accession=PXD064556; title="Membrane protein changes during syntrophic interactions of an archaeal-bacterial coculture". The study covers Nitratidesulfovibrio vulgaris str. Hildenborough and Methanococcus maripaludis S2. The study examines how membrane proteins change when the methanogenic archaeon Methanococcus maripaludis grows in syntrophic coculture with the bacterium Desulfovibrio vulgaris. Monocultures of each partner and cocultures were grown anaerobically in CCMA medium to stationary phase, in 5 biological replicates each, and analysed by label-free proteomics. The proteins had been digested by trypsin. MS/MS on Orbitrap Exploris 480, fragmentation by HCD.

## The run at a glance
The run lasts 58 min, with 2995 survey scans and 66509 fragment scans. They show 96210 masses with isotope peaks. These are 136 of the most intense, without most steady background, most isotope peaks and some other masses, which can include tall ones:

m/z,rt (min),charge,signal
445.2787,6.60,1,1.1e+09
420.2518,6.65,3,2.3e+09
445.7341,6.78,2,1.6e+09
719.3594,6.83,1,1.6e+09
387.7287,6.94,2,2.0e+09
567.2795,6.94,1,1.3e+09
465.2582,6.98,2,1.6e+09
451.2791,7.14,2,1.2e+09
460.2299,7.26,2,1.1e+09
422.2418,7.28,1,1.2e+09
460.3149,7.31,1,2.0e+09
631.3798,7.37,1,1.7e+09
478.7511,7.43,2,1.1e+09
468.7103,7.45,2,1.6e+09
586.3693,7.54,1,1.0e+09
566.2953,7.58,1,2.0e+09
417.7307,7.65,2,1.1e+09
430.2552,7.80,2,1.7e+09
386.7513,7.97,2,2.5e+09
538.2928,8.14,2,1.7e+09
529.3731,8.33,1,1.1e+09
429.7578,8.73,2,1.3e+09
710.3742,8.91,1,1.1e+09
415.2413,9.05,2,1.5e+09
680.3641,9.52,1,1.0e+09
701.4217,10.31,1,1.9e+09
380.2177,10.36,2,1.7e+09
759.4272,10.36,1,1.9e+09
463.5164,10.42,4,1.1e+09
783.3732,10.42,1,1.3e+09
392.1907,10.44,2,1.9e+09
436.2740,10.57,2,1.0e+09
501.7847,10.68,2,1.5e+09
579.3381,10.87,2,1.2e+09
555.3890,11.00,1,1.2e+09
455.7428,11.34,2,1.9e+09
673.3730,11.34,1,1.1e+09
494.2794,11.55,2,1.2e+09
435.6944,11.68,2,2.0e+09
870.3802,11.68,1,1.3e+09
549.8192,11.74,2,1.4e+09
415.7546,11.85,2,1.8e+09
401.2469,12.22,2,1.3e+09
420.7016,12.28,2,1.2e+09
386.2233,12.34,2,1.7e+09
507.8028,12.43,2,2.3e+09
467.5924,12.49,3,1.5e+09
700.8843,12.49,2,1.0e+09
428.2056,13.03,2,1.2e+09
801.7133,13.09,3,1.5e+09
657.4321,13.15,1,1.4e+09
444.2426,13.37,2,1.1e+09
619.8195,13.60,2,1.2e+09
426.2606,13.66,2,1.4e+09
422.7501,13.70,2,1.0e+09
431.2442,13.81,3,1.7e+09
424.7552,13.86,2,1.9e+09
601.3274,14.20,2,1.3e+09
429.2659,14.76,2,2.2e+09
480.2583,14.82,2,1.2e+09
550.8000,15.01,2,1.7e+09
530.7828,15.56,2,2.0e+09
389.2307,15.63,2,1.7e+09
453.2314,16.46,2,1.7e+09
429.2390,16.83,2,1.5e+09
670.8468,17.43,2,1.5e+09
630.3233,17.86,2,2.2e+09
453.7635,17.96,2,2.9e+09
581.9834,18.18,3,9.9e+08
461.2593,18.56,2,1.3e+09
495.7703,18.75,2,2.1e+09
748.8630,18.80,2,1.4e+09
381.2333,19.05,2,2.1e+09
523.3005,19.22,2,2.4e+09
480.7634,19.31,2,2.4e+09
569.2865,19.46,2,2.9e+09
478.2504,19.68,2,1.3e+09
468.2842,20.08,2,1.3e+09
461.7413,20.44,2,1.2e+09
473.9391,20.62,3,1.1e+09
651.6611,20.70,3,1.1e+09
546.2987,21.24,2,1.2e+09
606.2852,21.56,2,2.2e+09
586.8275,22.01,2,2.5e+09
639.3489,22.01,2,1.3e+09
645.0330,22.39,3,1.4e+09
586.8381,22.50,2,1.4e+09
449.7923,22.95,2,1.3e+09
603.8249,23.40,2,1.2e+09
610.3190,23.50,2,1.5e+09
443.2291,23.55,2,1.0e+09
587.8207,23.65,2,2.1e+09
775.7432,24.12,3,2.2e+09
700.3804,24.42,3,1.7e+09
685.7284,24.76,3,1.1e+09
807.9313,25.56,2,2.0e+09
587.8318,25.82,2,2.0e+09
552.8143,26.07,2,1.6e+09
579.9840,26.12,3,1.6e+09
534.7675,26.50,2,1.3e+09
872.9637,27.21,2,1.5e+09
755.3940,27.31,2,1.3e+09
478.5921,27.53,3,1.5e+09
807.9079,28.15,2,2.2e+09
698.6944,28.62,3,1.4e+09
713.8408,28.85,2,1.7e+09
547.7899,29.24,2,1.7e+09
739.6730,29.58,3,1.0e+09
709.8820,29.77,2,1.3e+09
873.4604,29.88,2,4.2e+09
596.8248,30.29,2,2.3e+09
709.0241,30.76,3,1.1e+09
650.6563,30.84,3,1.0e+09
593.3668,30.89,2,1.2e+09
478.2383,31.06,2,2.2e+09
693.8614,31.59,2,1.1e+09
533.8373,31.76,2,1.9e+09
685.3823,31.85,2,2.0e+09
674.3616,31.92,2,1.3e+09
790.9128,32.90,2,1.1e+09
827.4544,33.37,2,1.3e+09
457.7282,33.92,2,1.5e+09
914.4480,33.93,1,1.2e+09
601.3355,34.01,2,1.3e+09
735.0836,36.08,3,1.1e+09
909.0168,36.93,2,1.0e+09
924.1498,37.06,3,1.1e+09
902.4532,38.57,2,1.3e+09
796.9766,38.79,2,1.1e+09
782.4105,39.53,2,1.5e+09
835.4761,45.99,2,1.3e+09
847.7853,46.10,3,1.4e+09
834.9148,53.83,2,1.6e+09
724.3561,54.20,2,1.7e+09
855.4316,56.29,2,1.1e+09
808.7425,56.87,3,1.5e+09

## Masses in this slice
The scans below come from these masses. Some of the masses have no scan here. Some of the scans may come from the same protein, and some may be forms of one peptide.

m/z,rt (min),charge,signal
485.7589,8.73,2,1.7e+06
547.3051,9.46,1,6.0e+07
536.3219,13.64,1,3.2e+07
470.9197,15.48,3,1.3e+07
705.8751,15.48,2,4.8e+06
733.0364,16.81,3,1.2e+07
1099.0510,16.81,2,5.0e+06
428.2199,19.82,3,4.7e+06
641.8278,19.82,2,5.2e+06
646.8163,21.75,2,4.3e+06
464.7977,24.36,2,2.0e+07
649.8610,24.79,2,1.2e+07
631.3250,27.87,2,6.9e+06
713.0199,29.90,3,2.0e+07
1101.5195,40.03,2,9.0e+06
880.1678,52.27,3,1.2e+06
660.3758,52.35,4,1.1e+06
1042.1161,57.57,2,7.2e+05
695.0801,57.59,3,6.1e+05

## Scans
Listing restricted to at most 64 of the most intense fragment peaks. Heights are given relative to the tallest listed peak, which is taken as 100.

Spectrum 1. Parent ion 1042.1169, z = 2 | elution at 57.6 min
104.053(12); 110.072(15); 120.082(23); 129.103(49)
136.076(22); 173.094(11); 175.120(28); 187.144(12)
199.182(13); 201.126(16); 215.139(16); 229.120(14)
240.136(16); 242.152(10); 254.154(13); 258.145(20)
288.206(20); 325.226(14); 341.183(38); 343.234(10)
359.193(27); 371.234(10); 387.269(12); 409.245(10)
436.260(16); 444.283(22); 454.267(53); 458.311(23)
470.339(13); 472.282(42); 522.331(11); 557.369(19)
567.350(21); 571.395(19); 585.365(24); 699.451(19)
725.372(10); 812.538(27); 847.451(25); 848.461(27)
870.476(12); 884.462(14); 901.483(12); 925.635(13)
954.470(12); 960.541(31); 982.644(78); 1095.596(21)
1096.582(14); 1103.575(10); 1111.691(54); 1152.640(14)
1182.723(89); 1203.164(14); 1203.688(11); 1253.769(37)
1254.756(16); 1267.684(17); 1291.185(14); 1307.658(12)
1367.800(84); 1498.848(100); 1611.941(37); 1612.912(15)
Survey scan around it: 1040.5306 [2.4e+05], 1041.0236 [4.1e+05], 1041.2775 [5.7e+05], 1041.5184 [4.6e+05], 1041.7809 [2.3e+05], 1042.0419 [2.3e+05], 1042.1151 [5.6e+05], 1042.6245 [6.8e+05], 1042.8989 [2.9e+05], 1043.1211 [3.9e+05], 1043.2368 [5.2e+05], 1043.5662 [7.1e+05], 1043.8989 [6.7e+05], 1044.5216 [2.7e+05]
First choice: SGLTLIMNAAEGLLQLAVLR
Estimated probability: 90%
Other possibilities: none close
Source protein: Glycoprotease family protein, putative (DVU_0864, Q72DR5, Nitratidesulfovibrio vulgaris)
Ions assigned: 104.053 -> imm M, 175.120 -> y1, 187.144 -> internal LT-CO, 215.139 -> internal LT, 240.136 -> b3-H2O, 242.152 -> internal LQ, 258.145 -> b3, 288.206 -> y2, 341.183 -> b4-H2O, 359.193 -> b4, 387.269 -> y3, 444.283 -> a5, 454.267 -> b5-H2O, 458.311 -> y4, 472.282 -> b5, 557.369 -> a6, 567.350 -> b6-H2O, 571.395 -> y5, 585.365 -> b6, 699.451 -> y6, 812.538 -> y7, 884.462 -> b9-NH3, 901.483 -> b9, 925.635 -> y8, 982.644 -> y9, 1111.691 -> y10, 1182.723 -> y11, 1253.769 -> y12, 1367.800 -> y13, 1498.848 -> y14, 1611.941 -> y15

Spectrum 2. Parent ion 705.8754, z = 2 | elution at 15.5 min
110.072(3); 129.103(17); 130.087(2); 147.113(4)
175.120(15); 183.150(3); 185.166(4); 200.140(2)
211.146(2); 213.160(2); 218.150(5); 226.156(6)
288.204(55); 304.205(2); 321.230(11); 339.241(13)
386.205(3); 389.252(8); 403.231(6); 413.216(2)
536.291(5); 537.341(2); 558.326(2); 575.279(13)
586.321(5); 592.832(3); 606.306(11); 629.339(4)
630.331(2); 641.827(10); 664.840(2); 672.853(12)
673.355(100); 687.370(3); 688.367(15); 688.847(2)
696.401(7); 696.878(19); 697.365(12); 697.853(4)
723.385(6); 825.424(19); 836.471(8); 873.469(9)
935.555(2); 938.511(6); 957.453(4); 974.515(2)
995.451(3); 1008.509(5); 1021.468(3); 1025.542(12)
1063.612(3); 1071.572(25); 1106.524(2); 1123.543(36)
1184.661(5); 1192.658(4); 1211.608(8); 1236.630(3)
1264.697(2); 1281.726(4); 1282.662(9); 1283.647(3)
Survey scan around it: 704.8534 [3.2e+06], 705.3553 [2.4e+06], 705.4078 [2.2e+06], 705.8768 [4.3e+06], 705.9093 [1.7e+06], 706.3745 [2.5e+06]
First choice: KAGESLHLGDDIR
Estimated probability: 99%
Other possibilities: none close
Source protein: Translational regulator CsrA (csrA, Q72EP8, Nitratidesulfovibrio vulgaris)
Ions assigned: 110.072 -> imm H, 175.120 -> y1, 200.140 -> b2, 288.204 -> y2, 386.205 -> b4, 403.231 -> y3, 413.216 -> y7 2+, 558.326 -> a6, 575.279 -> y5, 586.321 -> b6, 606.306 -> y11 2+, 641.827 -> y12 2+, 688.367 -> y6, 697.365 -> precursor-NH3 2+, 723.385 -> b7, 825.424 -> y7, 836.471 -> b8, 938.511 -> y8, 1008.509 -> b10, 1025.542 -> y9, 1106.524 -> b11-NH3, 1123.543 -> b11, 1211.608 -> y11, 1236.630 -> b12

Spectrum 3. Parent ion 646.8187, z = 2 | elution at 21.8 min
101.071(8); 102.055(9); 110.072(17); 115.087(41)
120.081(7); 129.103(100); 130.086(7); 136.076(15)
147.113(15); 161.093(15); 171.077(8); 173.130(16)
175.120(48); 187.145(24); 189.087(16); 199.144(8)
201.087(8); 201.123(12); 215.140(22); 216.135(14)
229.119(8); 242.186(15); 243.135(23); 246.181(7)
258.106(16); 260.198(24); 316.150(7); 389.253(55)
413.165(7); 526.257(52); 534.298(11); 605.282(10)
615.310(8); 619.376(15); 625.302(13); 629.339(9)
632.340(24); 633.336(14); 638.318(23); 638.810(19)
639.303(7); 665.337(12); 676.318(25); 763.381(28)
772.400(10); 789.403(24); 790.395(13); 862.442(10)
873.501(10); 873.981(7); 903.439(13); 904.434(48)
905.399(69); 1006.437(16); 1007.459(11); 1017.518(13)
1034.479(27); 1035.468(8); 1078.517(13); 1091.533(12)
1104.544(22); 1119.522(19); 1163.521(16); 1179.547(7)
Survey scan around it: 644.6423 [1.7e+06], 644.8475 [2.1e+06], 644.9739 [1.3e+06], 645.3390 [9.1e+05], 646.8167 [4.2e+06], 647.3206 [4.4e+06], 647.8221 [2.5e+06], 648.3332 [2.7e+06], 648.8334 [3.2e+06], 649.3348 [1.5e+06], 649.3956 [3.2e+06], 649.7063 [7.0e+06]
First choice: TSSLDLADDEVK
Estimated probability: 99%
Other possibilities: none close
Source protein: DNA-directed RNA polymerase, subunit K (rpoK, Q6LXM3, Methanococcus maripaludis)
Ions assigned: 102.055 -> imm E, 129.103 -> y1-H2O, 130.086 -> y1-NH3, 147.113 -> y1, 161.093 -> a2, 171.077 -> b2-H2O, 189.087 -> b2, 246.181 -> y2, 258.106 -> b3-H2O, 605.282 -> y5, 676.318 -> y6, 789.403 -> y7, 904.434 -> y8, 1017.518 -> y9, 1104.544 -> y10

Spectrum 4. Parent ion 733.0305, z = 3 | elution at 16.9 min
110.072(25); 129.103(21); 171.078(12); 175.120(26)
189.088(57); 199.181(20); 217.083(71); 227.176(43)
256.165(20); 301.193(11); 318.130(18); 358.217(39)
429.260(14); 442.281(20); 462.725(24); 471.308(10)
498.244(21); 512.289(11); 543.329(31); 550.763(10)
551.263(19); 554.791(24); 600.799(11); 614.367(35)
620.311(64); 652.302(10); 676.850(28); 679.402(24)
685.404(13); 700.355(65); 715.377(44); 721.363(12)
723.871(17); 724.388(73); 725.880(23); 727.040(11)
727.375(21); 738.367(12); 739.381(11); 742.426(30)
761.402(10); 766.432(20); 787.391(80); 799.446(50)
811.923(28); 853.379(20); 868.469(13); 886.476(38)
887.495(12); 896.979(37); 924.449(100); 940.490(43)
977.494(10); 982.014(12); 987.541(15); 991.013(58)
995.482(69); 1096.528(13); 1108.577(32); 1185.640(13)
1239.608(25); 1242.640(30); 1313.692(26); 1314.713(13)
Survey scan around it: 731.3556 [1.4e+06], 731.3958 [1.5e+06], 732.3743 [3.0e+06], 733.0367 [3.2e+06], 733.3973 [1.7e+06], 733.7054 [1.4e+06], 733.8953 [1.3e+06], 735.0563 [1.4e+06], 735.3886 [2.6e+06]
First choice: SETTGVTAHAGPTTSGGAATGPLR
Estimated probability: 90%
Other possibilities: none close
Source protein: Spore protein YkvP/CgeB glycosyl transferase-like domain-containing protein (Dvul_1614, A0A0H3A8J7, Nitratidesulfovibrio vulgaris)
Ions assigned: 110.072 -> imm H, 175.120 -> y1, 189.088 -> a2, 217.083 -> b2, 318.130 -> b3, 442.281 -> y4, 543.329 -> y5, 614.367 -> y6, 685.404 -> y7, 725.880 -> y16 2+, 727.040 -> precursor-H2O 3+, 727.375 -> precursor-H2O 3+ isotope, 742.426 -> y8, 761.402 -> y17 2+, 799.446 -> y9, 811.923 -> y18 2+, 868.469 -> y10-H2O, 886.476 -> y10, 940.490 -> y21 2+, 982.014 -> y22-H2O 2+, 987.541 -> y11, 991.013 -> y22 2+, 1185.640 -> y13, 1242.640 -> y14, 1313.692 -> y15

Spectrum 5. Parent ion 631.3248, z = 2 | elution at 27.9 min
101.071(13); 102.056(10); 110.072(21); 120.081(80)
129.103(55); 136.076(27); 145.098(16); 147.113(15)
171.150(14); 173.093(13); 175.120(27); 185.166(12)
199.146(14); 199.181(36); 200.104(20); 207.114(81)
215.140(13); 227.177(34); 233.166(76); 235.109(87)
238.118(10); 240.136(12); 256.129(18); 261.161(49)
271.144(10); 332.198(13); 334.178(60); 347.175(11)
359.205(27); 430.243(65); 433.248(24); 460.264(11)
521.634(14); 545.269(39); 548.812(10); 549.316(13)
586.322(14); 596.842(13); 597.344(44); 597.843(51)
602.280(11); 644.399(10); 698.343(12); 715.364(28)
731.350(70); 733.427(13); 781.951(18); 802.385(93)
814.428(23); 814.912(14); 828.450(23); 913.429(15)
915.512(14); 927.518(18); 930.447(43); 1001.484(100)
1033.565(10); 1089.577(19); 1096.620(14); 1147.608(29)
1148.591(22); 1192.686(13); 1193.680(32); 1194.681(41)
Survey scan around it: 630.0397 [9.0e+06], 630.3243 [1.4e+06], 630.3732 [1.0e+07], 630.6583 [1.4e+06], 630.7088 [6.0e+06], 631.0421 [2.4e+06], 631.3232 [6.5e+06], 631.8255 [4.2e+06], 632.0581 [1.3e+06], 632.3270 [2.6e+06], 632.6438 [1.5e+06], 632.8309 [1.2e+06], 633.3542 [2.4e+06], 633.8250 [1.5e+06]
First choice: LFAQAWDAPSR
Estimated probability: 99%
Other possibilities: none close
Source protein: Glycoprotease family protein, putative (DVU_0864, Q72DR5, Nitratidesulfovibrio vulgaris)
Ions assigned: 101.071 -> imm Q, 120.081 -> imm F, 175.120 -> y1, 233.166 -> a2, 238.118 -> internal APS-H2O, 256.129 -> internal APS, 261.161 -> b2, 332.198 -> b3, 347.175 -> internal FAQ, 359.205 -> y3, 430.243 -> y4, 545.269 -> y5, 731.350 -> y6, 802.385 -> y7, 930.447 -> y8, 1001.484 -> y9

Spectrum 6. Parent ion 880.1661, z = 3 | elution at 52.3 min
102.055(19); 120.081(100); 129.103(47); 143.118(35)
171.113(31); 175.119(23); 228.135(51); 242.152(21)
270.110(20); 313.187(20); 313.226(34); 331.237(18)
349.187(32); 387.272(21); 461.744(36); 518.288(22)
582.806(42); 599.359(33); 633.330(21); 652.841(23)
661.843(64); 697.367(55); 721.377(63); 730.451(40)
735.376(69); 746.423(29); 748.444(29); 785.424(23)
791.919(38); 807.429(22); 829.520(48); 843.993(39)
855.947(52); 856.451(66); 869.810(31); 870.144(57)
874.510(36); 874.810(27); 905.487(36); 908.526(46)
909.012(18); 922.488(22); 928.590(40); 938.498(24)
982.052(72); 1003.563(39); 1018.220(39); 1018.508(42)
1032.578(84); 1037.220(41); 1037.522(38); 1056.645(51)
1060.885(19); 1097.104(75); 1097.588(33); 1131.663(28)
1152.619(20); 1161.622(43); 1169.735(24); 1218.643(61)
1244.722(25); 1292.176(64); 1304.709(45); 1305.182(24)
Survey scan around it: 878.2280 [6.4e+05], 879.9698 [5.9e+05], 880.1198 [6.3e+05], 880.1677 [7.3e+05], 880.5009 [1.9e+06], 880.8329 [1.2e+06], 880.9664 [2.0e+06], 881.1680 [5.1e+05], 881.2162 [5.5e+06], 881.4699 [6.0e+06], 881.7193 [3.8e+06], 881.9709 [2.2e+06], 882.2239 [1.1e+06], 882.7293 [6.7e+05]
First choice: VTADRLEHLETGFLQVVSQAILAK
Estimated probability: 98%
Other possibilities: none close
Source protein: Spore protein YkvP/CgeB glycosyl transferase-like domain-containing protein (Dvul_1614, A0A0H3A8J7, Nitratidesulfovibrio vulgaris)
Ions assigned: 102.055 -> imm E, 120.081 -> imm F, 129.103 -> y1-H2O, 313.187 -> internal QAI, 313.226 -> y3-H2O, 331.237 -> y3, 461.744 -> b8 2+, 518.288 -> b9 2+, 582.806 -> b10 2+, 633.330 -> b11 2+, 652.841 -> b12-H2O 2+, 661.843 -> b12 2+, 730.451 -> y7, 735.376 -> b13 2+, 785.424 -> b7, 791.919 -> b14 2+, 829.520 -> y8, 855.947 -> b15 2+, 856.451 -> b15 2+ isotope, 905.487 -> b16 2+, 922.488 -> b8, 928.590 -> y9, 1056.645 -> y10, 1169.735 -> y11
Probably mixed in: VAGIAGPGDSLFNEETFETLEVLKEKFPDLVR, 4+, precursor 880.97. Ions: 171.113 -> b2, 175.119 -> y1, 228.135 -> b3, 387.272 -> y3, 599.359 -> y5, 746.423 -> y6, 938.498 -> b11, 1003.563 -> y8, 1131.663 -> y9

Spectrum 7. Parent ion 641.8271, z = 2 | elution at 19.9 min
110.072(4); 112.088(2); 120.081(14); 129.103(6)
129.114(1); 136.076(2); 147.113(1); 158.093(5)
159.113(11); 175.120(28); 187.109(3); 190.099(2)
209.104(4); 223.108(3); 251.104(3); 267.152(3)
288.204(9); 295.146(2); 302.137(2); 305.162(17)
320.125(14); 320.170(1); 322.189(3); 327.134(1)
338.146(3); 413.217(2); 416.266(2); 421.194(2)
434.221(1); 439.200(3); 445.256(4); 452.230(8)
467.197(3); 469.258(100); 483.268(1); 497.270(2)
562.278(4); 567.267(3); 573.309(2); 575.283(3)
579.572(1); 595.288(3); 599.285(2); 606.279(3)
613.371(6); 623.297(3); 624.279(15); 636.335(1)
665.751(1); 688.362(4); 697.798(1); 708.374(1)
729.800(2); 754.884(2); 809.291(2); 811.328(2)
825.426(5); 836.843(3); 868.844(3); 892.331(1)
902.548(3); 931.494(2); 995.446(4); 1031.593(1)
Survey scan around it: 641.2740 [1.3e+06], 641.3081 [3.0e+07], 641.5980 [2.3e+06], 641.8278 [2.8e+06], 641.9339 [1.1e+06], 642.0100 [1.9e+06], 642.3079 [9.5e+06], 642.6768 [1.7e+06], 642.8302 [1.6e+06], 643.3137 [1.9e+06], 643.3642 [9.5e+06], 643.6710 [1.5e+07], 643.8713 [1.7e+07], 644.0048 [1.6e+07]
Against scan 2, this peptide measures about 128.10 Da lighter. Shared peaks include that scan's y1, y2, y5, y6, y7 and y7 2+. Shifted by that mass: that scan's b7 to 595.288 (b6 here), b8 to 708.374 (b7 here), b11 to 995.446 (b10 here).
First choice: AGESLHLGDDIR
Estimated probability: 90%
Other possibilities: none close
Source protein: Translational regulator CsrA (csrA, Q72EP8, Nitratidesulfovibrio vulgaris)
Ions assigned: 110.072 -> imm H, 112.088 -> imm R-NH3, 129.114 -> imm R, 158.093 -> y1-NH3, 175.120 -> y1, 288.204 -> y2, 327.134 -> b4-H2O, 413.217 -> y7 2+, 575.283 -> y5, 595.288 -> b6, 688.362 -> y6, 708.374 -> b7, 825.426 -> y7, 995.446 -> b10

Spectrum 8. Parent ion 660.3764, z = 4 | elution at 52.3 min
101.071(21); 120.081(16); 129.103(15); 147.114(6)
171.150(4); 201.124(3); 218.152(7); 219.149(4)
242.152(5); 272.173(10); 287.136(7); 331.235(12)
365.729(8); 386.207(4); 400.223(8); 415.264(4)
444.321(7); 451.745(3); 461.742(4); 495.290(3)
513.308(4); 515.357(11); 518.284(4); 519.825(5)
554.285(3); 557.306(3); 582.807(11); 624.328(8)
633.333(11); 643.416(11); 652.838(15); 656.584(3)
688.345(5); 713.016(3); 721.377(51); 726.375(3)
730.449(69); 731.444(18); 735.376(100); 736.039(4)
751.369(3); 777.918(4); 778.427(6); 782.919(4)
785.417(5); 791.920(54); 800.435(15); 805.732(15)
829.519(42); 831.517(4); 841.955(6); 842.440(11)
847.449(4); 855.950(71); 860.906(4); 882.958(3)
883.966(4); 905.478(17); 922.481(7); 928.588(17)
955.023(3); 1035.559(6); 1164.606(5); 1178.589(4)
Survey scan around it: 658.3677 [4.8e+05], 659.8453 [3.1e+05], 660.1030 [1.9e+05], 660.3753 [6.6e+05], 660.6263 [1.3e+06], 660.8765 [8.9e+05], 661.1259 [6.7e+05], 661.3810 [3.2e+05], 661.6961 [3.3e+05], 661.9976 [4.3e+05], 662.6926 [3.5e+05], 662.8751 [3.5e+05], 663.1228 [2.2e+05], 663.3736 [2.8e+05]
Same neutral mass as scan 6, in a different charge state and at about the same time. Recurring here: scan 6's b13 2+, b14 2+, b15 2+, b16 2+, y3, y7, y8 and y9.
First choice: VTADRLEHLETGFLQVVSQAILAK
Estimated probability: 99%
Other possibilities: none close
Source protein: Spore protein YkvP/CgeB glycosyl transferase-like domain-containing protein (Dvul_1614, A0A0H3A8J7, Nitratidesulfovibrio vulgaris)
Ions assigned: 101.071 -> imm Q, 120.081 -> imm F, 129.103 -> y1-H2O, 147.114 -> y1, 201.124 -> b2, 218.152 -> y2, 242.152 -> internal LQ, 287.136 -> internal SQA, 331.235 -> y3, 365.729 -> y7 2+, 386.207 -> internal VSQA, 400.223 -> internal SQAI, 415.264 -> y8 2+, 444.321 -> y4, 461.742 -> b8 2+, 515.357 -> y5, 518.284 -> b9 2+, 519.825 -> y10-H2O 2+, 582.807 -> b10 2+, 624.328 -> b11-H2O 2+, 633.333 -> b11 2+, 643.416 -> y6, 652.838 -> b12-H2O 2+, 726.375 -> b13-H2O 2+, 730.449 -> y7, 735.376 -> b13 2+, 782.919 -> b14-H2O 2+, 785.417 -> b7, 791.920 -> b14 2+, 829.519 -> y8, 855.950 -> b15 2+, 905.478 -> b16 2+, 922.481 -> b8, 928.588 -> y9, 955.023 -> b17 2+, 1035.559 -> b9, 1164.606 -> b10

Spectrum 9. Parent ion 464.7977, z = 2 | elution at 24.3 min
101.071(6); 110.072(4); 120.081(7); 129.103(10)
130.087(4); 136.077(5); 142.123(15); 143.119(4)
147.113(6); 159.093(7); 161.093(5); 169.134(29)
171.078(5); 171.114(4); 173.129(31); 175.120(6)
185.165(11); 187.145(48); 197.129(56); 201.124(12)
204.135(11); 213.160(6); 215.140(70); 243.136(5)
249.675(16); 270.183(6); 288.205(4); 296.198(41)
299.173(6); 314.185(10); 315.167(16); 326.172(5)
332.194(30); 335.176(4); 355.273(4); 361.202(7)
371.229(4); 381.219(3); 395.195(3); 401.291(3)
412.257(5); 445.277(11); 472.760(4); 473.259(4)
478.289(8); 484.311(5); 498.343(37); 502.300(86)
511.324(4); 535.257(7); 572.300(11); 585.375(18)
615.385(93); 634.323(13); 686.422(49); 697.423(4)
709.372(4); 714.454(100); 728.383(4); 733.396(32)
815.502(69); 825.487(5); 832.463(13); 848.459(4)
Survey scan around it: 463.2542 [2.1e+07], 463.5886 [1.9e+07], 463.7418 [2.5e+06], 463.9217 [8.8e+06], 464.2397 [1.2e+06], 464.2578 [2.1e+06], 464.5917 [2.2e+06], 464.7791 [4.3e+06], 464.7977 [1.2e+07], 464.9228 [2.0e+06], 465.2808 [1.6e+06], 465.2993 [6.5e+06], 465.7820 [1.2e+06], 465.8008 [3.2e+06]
First choice: ITVLGIQGK
Estimated probability: 99%
Other possibilities: none close
Source protein: Translational regulator CsrA (csrA, Q72EP8, Nitratidesulfovibrio vulgaris)
Ions assigned: 101.071 -> imm Q, 129.103 -> y1-H2O, 130.087 -> y1-NH3, 143.119 -> internal LG-CO, 147.113 -> y1, 171.114 -> internal LG, 173.129 -> internal TV-CO, 185.165 -> internal VL-CO, 187.145 -> a2, 197.129 -> b2-H2O, 201.124 -> internal TV, 204.135 -> y2, 213.160 -> internal VL, 215.140 -> b2, 270.183 -> internal VLG, 296.198 -> b3-H2O, 299.173 -> internal GIQ, 314.185 -> y3-H2O, 315.167 -> y3-NH3, 332.194 -> y3, 371.229 -> internal TVLG, 412.257 -> internal LGIQ, 445.277 -> y4, 484.311 -> b5, 502.300 -> y5, 615.385 -> y6, 697.423 -> y7-NH3, 714.454 -> y7, 815.502 -> y8
Probably mixed in: EITSPLLR, 2+, precursor 464.78. Ions: 175.120 -> y1, 243.136 -> b2, 288.205 -> y2, 401.291 -> y3, 498.343 -> y4, 585.375 -> y5, 686.422 -> y6

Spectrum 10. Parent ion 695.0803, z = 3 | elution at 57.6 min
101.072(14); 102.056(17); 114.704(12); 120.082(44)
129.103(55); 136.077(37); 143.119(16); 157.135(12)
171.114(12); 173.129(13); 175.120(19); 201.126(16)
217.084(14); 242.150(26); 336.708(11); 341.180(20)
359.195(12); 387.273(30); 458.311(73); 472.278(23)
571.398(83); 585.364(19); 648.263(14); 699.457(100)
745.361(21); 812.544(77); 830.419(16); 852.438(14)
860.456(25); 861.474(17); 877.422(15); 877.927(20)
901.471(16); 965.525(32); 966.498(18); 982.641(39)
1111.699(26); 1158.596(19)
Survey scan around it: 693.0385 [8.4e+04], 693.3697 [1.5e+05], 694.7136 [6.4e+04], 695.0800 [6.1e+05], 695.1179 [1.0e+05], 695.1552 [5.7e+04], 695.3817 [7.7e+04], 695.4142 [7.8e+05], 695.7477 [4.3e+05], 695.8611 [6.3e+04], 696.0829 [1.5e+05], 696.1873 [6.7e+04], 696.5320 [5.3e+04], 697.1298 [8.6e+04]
Same neutral mass as scan 1, in a different charge state and at about the same time. The peaks in common include that scan's y1, y3, y4, y5, y6, y7, y9 and y10.
First choice: SGLTLIMNAAEGLLQLAVLR
Estimated probability: 90%
Other possibilities: none close
Source protein: Glycoprotease family protein, putative (DVU_0864, Q72DR5, Nitratidesulfovibrio vulgaris)
Ions assigned: 101.072 -> imm Q, 102.056 -> imm E, 143.119 -> internal GL-CO, 171.114 -> internal GL, 175.120 -> y1, 242.150 -> internal LQ, 341.180 -> b4-H2O, 359.195 -> b4, 387.273 -> y3, 458.311 -> y4, 472.278 -> b5, 571.398 -> y5, 585.364 -> b6, 699.457 -> y6, 812.544 -> y7, 901.471 -> b9, 982.641 -> y9, 1111.699 -> y10, 1158.596 -> b12

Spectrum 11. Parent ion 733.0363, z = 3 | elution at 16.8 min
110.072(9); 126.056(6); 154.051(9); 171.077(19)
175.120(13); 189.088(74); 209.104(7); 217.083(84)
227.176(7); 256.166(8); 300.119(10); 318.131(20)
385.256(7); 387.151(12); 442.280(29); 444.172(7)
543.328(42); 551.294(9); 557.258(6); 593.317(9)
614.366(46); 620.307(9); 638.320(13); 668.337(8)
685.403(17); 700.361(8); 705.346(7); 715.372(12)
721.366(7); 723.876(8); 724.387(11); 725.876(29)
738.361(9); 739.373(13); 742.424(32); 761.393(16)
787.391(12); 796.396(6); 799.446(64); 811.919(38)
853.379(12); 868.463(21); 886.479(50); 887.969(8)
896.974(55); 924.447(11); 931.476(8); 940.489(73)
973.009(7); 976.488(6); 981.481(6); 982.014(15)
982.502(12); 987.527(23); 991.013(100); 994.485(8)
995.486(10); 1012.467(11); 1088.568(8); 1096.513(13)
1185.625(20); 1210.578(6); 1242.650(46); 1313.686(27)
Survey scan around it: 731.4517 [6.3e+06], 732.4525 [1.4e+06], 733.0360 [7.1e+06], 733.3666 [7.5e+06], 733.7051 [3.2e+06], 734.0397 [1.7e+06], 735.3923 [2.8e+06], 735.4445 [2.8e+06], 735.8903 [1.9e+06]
Same precursor as scan 4 and at about the same time. Recurring here: scan 4's y13, y14, y15, y16 2+, y17 2+, y18 2+, y21 2+ and y22 2+.
First choice: SETTGVTAHAGPTTSGGAATGPLR
Estimated probability: 99%
Other possibilities: none close
Source protein: Spore protein YkvP/CgeB glycosyl transferase-like domain-containing protein (Dvul_1614, A0A0H3A8J7, Nitratidesulfovibrio vulgaris)
Ions assigned: 110.072 -> imm H, 175.120 -> y1, 189.088 -> a2, 209.104 -> internal AH, 217.083 -> b2, 300.119 -> b3-H2O, 318.131 -> b3, 385.256 -> y3, 442.280 -> y4, 543.328 -> y5, 557.258 -> b6-H2O, 593.317 -> y13 2+, 614.366 -> y6, 685.403 -> y7, 725.876 -> y16 2+, 742.424 -> y8, 761.393 -> y17 2+, 799.446 -> y9, 811.919 -> y18 2+, 868.463 -> y10-H2O, 886.479 -> y10, 931.476 -> y21-H2O 2+, 940.489 -> y21 2+, 982.014 -> y22-H2O 2+, 982.502 -> y22-NH3 2+, 987.527 -> y11, 991.013 -> y22 2+, 1012.467 -> b11, 1088.568 -> y12, 1185.625 -> y13, 1210.578 -> b13, 1242.650 -> y14, 1313.686 -> y15

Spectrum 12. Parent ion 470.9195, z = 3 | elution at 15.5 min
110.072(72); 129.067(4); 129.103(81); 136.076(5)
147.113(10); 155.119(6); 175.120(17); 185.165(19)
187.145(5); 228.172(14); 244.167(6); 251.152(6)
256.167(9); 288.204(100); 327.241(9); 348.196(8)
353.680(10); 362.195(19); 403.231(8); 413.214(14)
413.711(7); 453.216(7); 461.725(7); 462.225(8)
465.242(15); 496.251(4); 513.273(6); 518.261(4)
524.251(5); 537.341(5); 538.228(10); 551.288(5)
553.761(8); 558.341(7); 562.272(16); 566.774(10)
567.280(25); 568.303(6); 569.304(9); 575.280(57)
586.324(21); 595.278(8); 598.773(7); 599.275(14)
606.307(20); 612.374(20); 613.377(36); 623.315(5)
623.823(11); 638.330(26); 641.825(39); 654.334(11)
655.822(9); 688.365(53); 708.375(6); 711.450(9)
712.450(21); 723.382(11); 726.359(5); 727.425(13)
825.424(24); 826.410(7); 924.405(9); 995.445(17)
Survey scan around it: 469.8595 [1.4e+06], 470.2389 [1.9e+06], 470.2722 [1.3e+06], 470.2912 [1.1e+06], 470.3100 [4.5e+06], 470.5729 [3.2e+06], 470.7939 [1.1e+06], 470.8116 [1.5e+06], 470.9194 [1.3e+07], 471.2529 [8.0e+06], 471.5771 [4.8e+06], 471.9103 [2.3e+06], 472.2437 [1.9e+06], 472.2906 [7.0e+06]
Same neutral mass as scan 2, in a different charge state and at about the same time. The peaks in common include that scan's y2, y3, y5, y6, y7, y7 2+, y11 2+ and y12 2+.
First choice: KAGESLHLGDDIR
Estimated probability: 99%
Other possibilities: none close
Source protein: Translational regulator CsrA (csrA, Q72EP8, Nitratidesulfovibrio vulgaris)
Ions assigned: 110.072 -> imm H, 129.067 -> internal AG, 175.120 -> y1, 251.152 -> internal LH, 288.204 -> y2, 353.680 -> b7-NH3 2+, 362.195 -> b7 2+, 403.231 -> y3, 413.214 -> y7 2+, 465.242 -> precursor-NH3 3+, 496.251 -> b10-NH3 2+, 513.273 -> y9 2+, 518.261 -> y4, 553.761 -> b11-NH3 2+, 562.272 -> b11 2+, 575.280 -> y5, 586.324 -> b6, 606.307 -> y11 2+, 641.825 -> y12 2+, 688.365 -> y6, 723.382 -> b7, 825.424 -> y7

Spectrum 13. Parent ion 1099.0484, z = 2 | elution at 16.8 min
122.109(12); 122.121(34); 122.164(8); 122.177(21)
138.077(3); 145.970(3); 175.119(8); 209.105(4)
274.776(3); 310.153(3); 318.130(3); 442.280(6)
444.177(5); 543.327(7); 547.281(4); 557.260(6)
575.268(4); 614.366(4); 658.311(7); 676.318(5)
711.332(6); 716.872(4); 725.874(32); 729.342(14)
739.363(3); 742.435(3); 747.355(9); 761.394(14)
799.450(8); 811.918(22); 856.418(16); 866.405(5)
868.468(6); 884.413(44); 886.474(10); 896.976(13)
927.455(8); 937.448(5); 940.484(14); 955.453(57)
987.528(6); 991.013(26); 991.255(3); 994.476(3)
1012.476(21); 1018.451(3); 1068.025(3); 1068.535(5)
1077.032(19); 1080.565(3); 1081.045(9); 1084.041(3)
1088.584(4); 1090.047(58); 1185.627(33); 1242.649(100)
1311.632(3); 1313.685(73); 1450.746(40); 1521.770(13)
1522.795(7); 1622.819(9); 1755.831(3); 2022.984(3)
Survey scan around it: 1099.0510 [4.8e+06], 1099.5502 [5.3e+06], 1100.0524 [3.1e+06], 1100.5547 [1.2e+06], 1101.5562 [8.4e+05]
The same neutral mass as scan 11, in a different charge state and at about the same time. The peaks in common include scan 11's y13, y14, y15, y16 2+, y17 2+, y18 2+, y21 2+ and y22 2+.
First choice: SETTGVTAHAGPTTSGGAATGPLR
Estimated probability: 99%
Other possibilities: none close
Source protein: Spore protein YkvP/CgeB glycosyl transferase-like domain-containing protein (Dvul_1614, A0A0H3A8J7, Nitratidesulfovibrio vulgaris)
Ions assigned: 175.119 -> y1, 209.105 -> internal AH, 310.153 -> internal TAH, 318.130 -> b3, 442.280 -> y4, 543.327 -> y5, 557.260 -> b6-H2O, 575.268 -> b6, 614.366 -> y6, 658.311 -> b7-H2O, 676.318 -> b7, 716.872 -> y16-H2O 2+, 725.874 -> y16 2+, 729.342 -> b8-H2O, 747.355 -> b8, 761.394 -> y17 2+, 799.450 -> y9, 811.918 -> y18 2+, 856.418 -> a9, 866.405 -> b9-H2O, 868.468 -> y10-H2O, 884.413 -> b9, 886.474 -> y10, 927.455 -> a10, 937.448 -> b10-H2O, 940.484 -> y21 2+, 955.453 -> b10, 987.528 -> y11, 991.013 -> y22 2+, 1012.476 -> b11, 1088.584 -> y12, 1090.047 -> precursor-H2O 2+, 1185.627 -> y13, 1242.649 -> y14, 1311.632 -> b14, 1313.685 -> y15, 1450.746 -> y16, 1521.770 -> y17, 1622.819 -> y18, 1755.831 -> b20, 2022.984 -> b23

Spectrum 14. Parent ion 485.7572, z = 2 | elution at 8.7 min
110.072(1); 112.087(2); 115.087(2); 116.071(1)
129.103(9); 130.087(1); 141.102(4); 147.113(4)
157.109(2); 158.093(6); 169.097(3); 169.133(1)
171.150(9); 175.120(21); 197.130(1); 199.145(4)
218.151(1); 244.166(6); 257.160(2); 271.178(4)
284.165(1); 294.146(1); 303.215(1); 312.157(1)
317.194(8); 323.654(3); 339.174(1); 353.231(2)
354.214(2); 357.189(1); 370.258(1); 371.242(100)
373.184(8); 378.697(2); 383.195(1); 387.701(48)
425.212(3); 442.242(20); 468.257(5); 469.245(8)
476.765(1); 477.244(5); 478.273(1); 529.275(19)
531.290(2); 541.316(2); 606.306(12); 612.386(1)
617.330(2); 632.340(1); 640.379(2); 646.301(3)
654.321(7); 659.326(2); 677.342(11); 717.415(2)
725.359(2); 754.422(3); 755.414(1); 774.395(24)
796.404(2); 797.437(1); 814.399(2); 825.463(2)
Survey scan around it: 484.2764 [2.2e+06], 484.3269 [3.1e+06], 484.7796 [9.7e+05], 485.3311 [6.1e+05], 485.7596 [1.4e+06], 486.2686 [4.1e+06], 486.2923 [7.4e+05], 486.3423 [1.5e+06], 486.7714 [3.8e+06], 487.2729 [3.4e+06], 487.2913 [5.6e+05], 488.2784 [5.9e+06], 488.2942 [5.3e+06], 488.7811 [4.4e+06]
First choice: RGIDPDAAR
Estimated probability: 98%
Other possibilities: none close
Source protein: Glycoprotease family protein, putative (DVU_0864, Q72DR5, Nitratidesulfovibrio vulgaris)
Ions assigned: 112.087 -> imm R-NH3, 157.109 -> y1-H2O, 158.093 -> y1-NH3, 175.120 -> y1, 317.194 -> y3, 383.195 -> internal GIDP, 425.212 -> b4-NH3, 442.242 -> b4, 477.244 -> precursor-NH3 2+, 529.275 -> y5, 654.321 -> b6, 725.359 -> b7, 796.404 -> b8

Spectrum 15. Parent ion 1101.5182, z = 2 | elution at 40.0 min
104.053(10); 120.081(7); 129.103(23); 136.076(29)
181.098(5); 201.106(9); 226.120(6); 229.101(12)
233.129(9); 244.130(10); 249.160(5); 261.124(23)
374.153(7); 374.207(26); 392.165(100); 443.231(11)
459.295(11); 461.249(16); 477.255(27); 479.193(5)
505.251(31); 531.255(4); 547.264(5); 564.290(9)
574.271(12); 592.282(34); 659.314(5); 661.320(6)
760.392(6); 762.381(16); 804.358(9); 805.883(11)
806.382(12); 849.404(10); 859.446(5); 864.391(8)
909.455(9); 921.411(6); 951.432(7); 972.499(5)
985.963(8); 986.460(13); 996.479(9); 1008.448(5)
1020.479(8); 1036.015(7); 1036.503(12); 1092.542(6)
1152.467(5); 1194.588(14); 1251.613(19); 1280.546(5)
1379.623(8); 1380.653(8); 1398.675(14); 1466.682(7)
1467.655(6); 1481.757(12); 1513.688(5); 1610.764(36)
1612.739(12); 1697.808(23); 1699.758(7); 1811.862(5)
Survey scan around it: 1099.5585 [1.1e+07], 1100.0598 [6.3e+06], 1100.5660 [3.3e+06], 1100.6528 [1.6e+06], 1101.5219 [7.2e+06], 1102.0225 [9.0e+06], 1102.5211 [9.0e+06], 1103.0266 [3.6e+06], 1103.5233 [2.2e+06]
First choice: unidentified

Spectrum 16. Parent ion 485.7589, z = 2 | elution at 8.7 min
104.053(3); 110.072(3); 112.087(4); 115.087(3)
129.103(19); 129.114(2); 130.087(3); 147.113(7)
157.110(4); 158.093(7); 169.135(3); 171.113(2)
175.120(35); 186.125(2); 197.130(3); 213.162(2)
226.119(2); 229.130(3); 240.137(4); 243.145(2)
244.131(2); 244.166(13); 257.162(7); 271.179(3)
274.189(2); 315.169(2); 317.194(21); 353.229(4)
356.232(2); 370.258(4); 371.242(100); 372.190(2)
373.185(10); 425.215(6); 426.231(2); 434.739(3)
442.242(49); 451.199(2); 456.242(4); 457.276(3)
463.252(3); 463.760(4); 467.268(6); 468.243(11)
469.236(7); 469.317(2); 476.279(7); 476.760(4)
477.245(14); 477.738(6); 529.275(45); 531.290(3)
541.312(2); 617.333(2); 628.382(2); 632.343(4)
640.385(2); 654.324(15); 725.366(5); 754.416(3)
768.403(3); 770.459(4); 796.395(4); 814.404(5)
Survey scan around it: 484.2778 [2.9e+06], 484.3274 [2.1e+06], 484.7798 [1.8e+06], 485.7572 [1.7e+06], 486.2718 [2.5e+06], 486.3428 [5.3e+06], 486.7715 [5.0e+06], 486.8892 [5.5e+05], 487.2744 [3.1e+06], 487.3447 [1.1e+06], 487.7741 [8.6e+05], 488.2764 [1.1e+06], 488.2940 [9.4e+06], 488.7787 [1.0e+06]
The same precursor as scan 14 and at about the same time. Shared peaks include scan 14's b4, b6, b7, b8, y1, y3 and y5.
First choice: RGIDPDAAR
Estimated probability: 99%
Other possibilities: none close
Source protein: Glycoprotease family protein, putative (DVU_0864, Q72DR5, Nitratidesulfovibrio vulgaris)
Ions assigned: 112.087 -> imm R-NH3, 129.114 -> a1, 157.110 -> y1-H2O, 158.093 -> y1-NH3, 171.113 -> internal GI, 175.120 -> y1, 229.130 -> y2-NH3, 317.194 -> y3, 425.215 -> b4-NH3, 442.242 -> b4, 477.245 -> precursor-NH3 2+, 529.275 -> y5, 654.324 -> b6, 725.366 -> b7, 768.403 -> a8, 796.395 -> b8, 814.404 -> y8

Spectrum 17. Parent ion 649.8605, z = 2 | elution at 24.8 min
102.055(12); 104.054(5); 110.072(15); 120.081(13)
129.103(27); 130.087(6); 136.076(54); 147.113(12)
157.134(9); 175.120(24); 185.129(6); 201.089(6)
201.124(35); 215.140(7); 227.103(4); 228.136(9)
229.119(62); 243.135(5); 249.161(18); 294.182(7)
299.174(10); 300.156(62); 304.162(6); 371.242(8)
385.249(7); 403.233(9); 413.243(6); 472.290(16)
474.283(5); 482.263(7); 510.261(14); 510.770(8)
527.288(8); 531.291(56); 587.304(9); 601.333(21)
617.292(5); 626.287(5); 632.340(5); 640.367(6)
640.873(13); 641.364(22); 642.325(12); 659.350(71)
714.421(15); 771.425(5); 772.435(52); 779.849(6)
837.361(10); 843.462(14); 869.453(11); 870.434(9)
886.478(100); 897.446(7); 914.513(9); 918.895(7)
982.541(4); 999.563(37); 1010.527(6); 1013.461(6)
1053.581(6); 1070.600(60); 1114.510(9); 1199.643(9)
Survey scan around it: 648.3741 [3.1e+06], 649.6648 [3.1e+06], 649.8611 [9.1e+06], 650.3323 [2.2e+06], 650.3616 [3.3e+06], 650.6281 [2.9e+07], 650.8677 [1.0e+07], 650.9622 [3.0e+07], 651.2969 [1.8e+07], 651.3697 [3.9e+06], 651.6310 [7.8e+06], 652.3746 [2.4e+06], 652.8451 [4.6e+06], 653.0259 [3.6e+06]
First choice: VEALNLQGAVER
Estimated probability: 99%
Other possibilities: none close
Source protein: Glycoprotease family protein, putative (DVU_0864, Q72DR5, Nitratidesulfovibrio vulgaris)
Ions assigned: 102.055 -> imm E, 157.134 -> internal AL-CO, 175.120 -> y1, 185.129 -> internal AL, 201.089 -> internal EA, 201.124 -> a2, 228.136 -> internal LN, 229.119 -> b2, 299.174 -> internal ALN, 300.156 -> b3, 304.162 -> y2, 385.249 -> a4, 403.233 -> y3, 413.243 -> b4, 510.261 -> b5-NH3, 527.288 -> b5, 531.291 -> y5, 640.367 -> b6, 642.325 -> y6-NH3, 659.350 -> y6, 772.435 -> y7, 869.453 -> y8-NH3, 886.478 -> y8, 982.541 -> y9-NH3, 999.563 -> y9, 1053.581 -> y10-NH3, 1070.600 -> y10, 1199.643 -> y11

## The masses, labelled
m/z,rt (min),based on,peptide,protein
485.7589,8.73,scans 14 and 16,RGIDPDAAR,"Glycoprotease family protein, putative (Q72DR5)"
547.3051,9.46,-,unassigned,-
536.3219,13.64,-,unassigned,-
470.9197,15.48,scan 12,KAGESLHLGDDIR,csrA
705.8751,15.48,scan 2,KAGESLHLGDDIR,csrA
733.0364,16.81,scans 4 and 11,SETTGVTAHAGPTTSGGAATGPLR,Spore protein YkvP/CgeB glycosyl transferase-like domain-containing protein (A0A0H3A8J7)
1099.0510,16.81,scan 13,SETTGVTAHAGPTTSGGAATGPLR,Spore protein YkvP/CgeB glycosyl transferase-like domain-containing protein (A0A0H3A8J7)
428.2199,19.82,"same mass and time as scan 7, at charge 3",AGESLHLGDDIR,csrA
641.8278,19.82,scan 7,AGESLHLGDDIR,csrA
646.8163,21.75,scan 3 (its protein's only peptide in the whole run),TSSLDLADDEVK,rpoK (rests on one peptide)
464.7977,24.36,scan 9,ITVLGIQGK,csrA
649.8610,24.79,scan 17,VEALNLQGAVER,"Glycoprotease family protein, putative (Q72DR5)"
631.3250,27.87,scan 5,LFAQAWDAPSR,"Glycoprotease family protein, putative (Q72DR5)"
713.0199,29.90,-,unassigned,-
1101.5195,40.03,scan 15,unassigned,-
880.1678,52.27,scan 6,VTADRLEHLETGFLQVVSQAILAK,Spore protein YkvP/CgeB glycosyl transferase-like domain-containing protein (A0A0H3A8J7)
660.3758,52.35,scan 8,VTADRLEHLETGFLQVVSQAILAK,Spore protein YkvP/CgeB glycosyl transferase-like domain-containing protein (A0A0H3A8J7)
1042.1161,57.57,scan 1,SGLTLIMNAAEGLLQLAVLR,"Glycoprotease family protein, putative (Q72DR5)"
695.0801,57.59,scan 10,SGLTLIMNAAEGLLQLAVLR,"Glycoprotease family protein, putative (Q72DR5)"

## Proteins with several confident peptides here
- Scans 1, 5, 10, 14, 16 and 17: 4 peptides of Glycoprotease family protein, putative (DVU_0864, Q72DR5, Nitratidesulfovibrio vulgaris). These scans cover residues 2-21, 26-36, 144-155 and 234-242 of its 261 residues.
- Scans 2, 7, 9 and 12: 3 peptides of Translational regulator CsrA (csrA, Q72EP8, Nitratidesulfovibrio vulgaris). These scans cover residues 7-28 of its 78 residues.
- Scans 4, 6, 8, 11 and 13: 2 peptides of Spore protein YkvP/CgeB glycosyl transferase-like domain-containing protein (Dvul_1614, A0A0H3A8J7, Nitratidesulfovibrio vulgaris). These scans cover residues 2-25 and 74-97 of its 442 residues.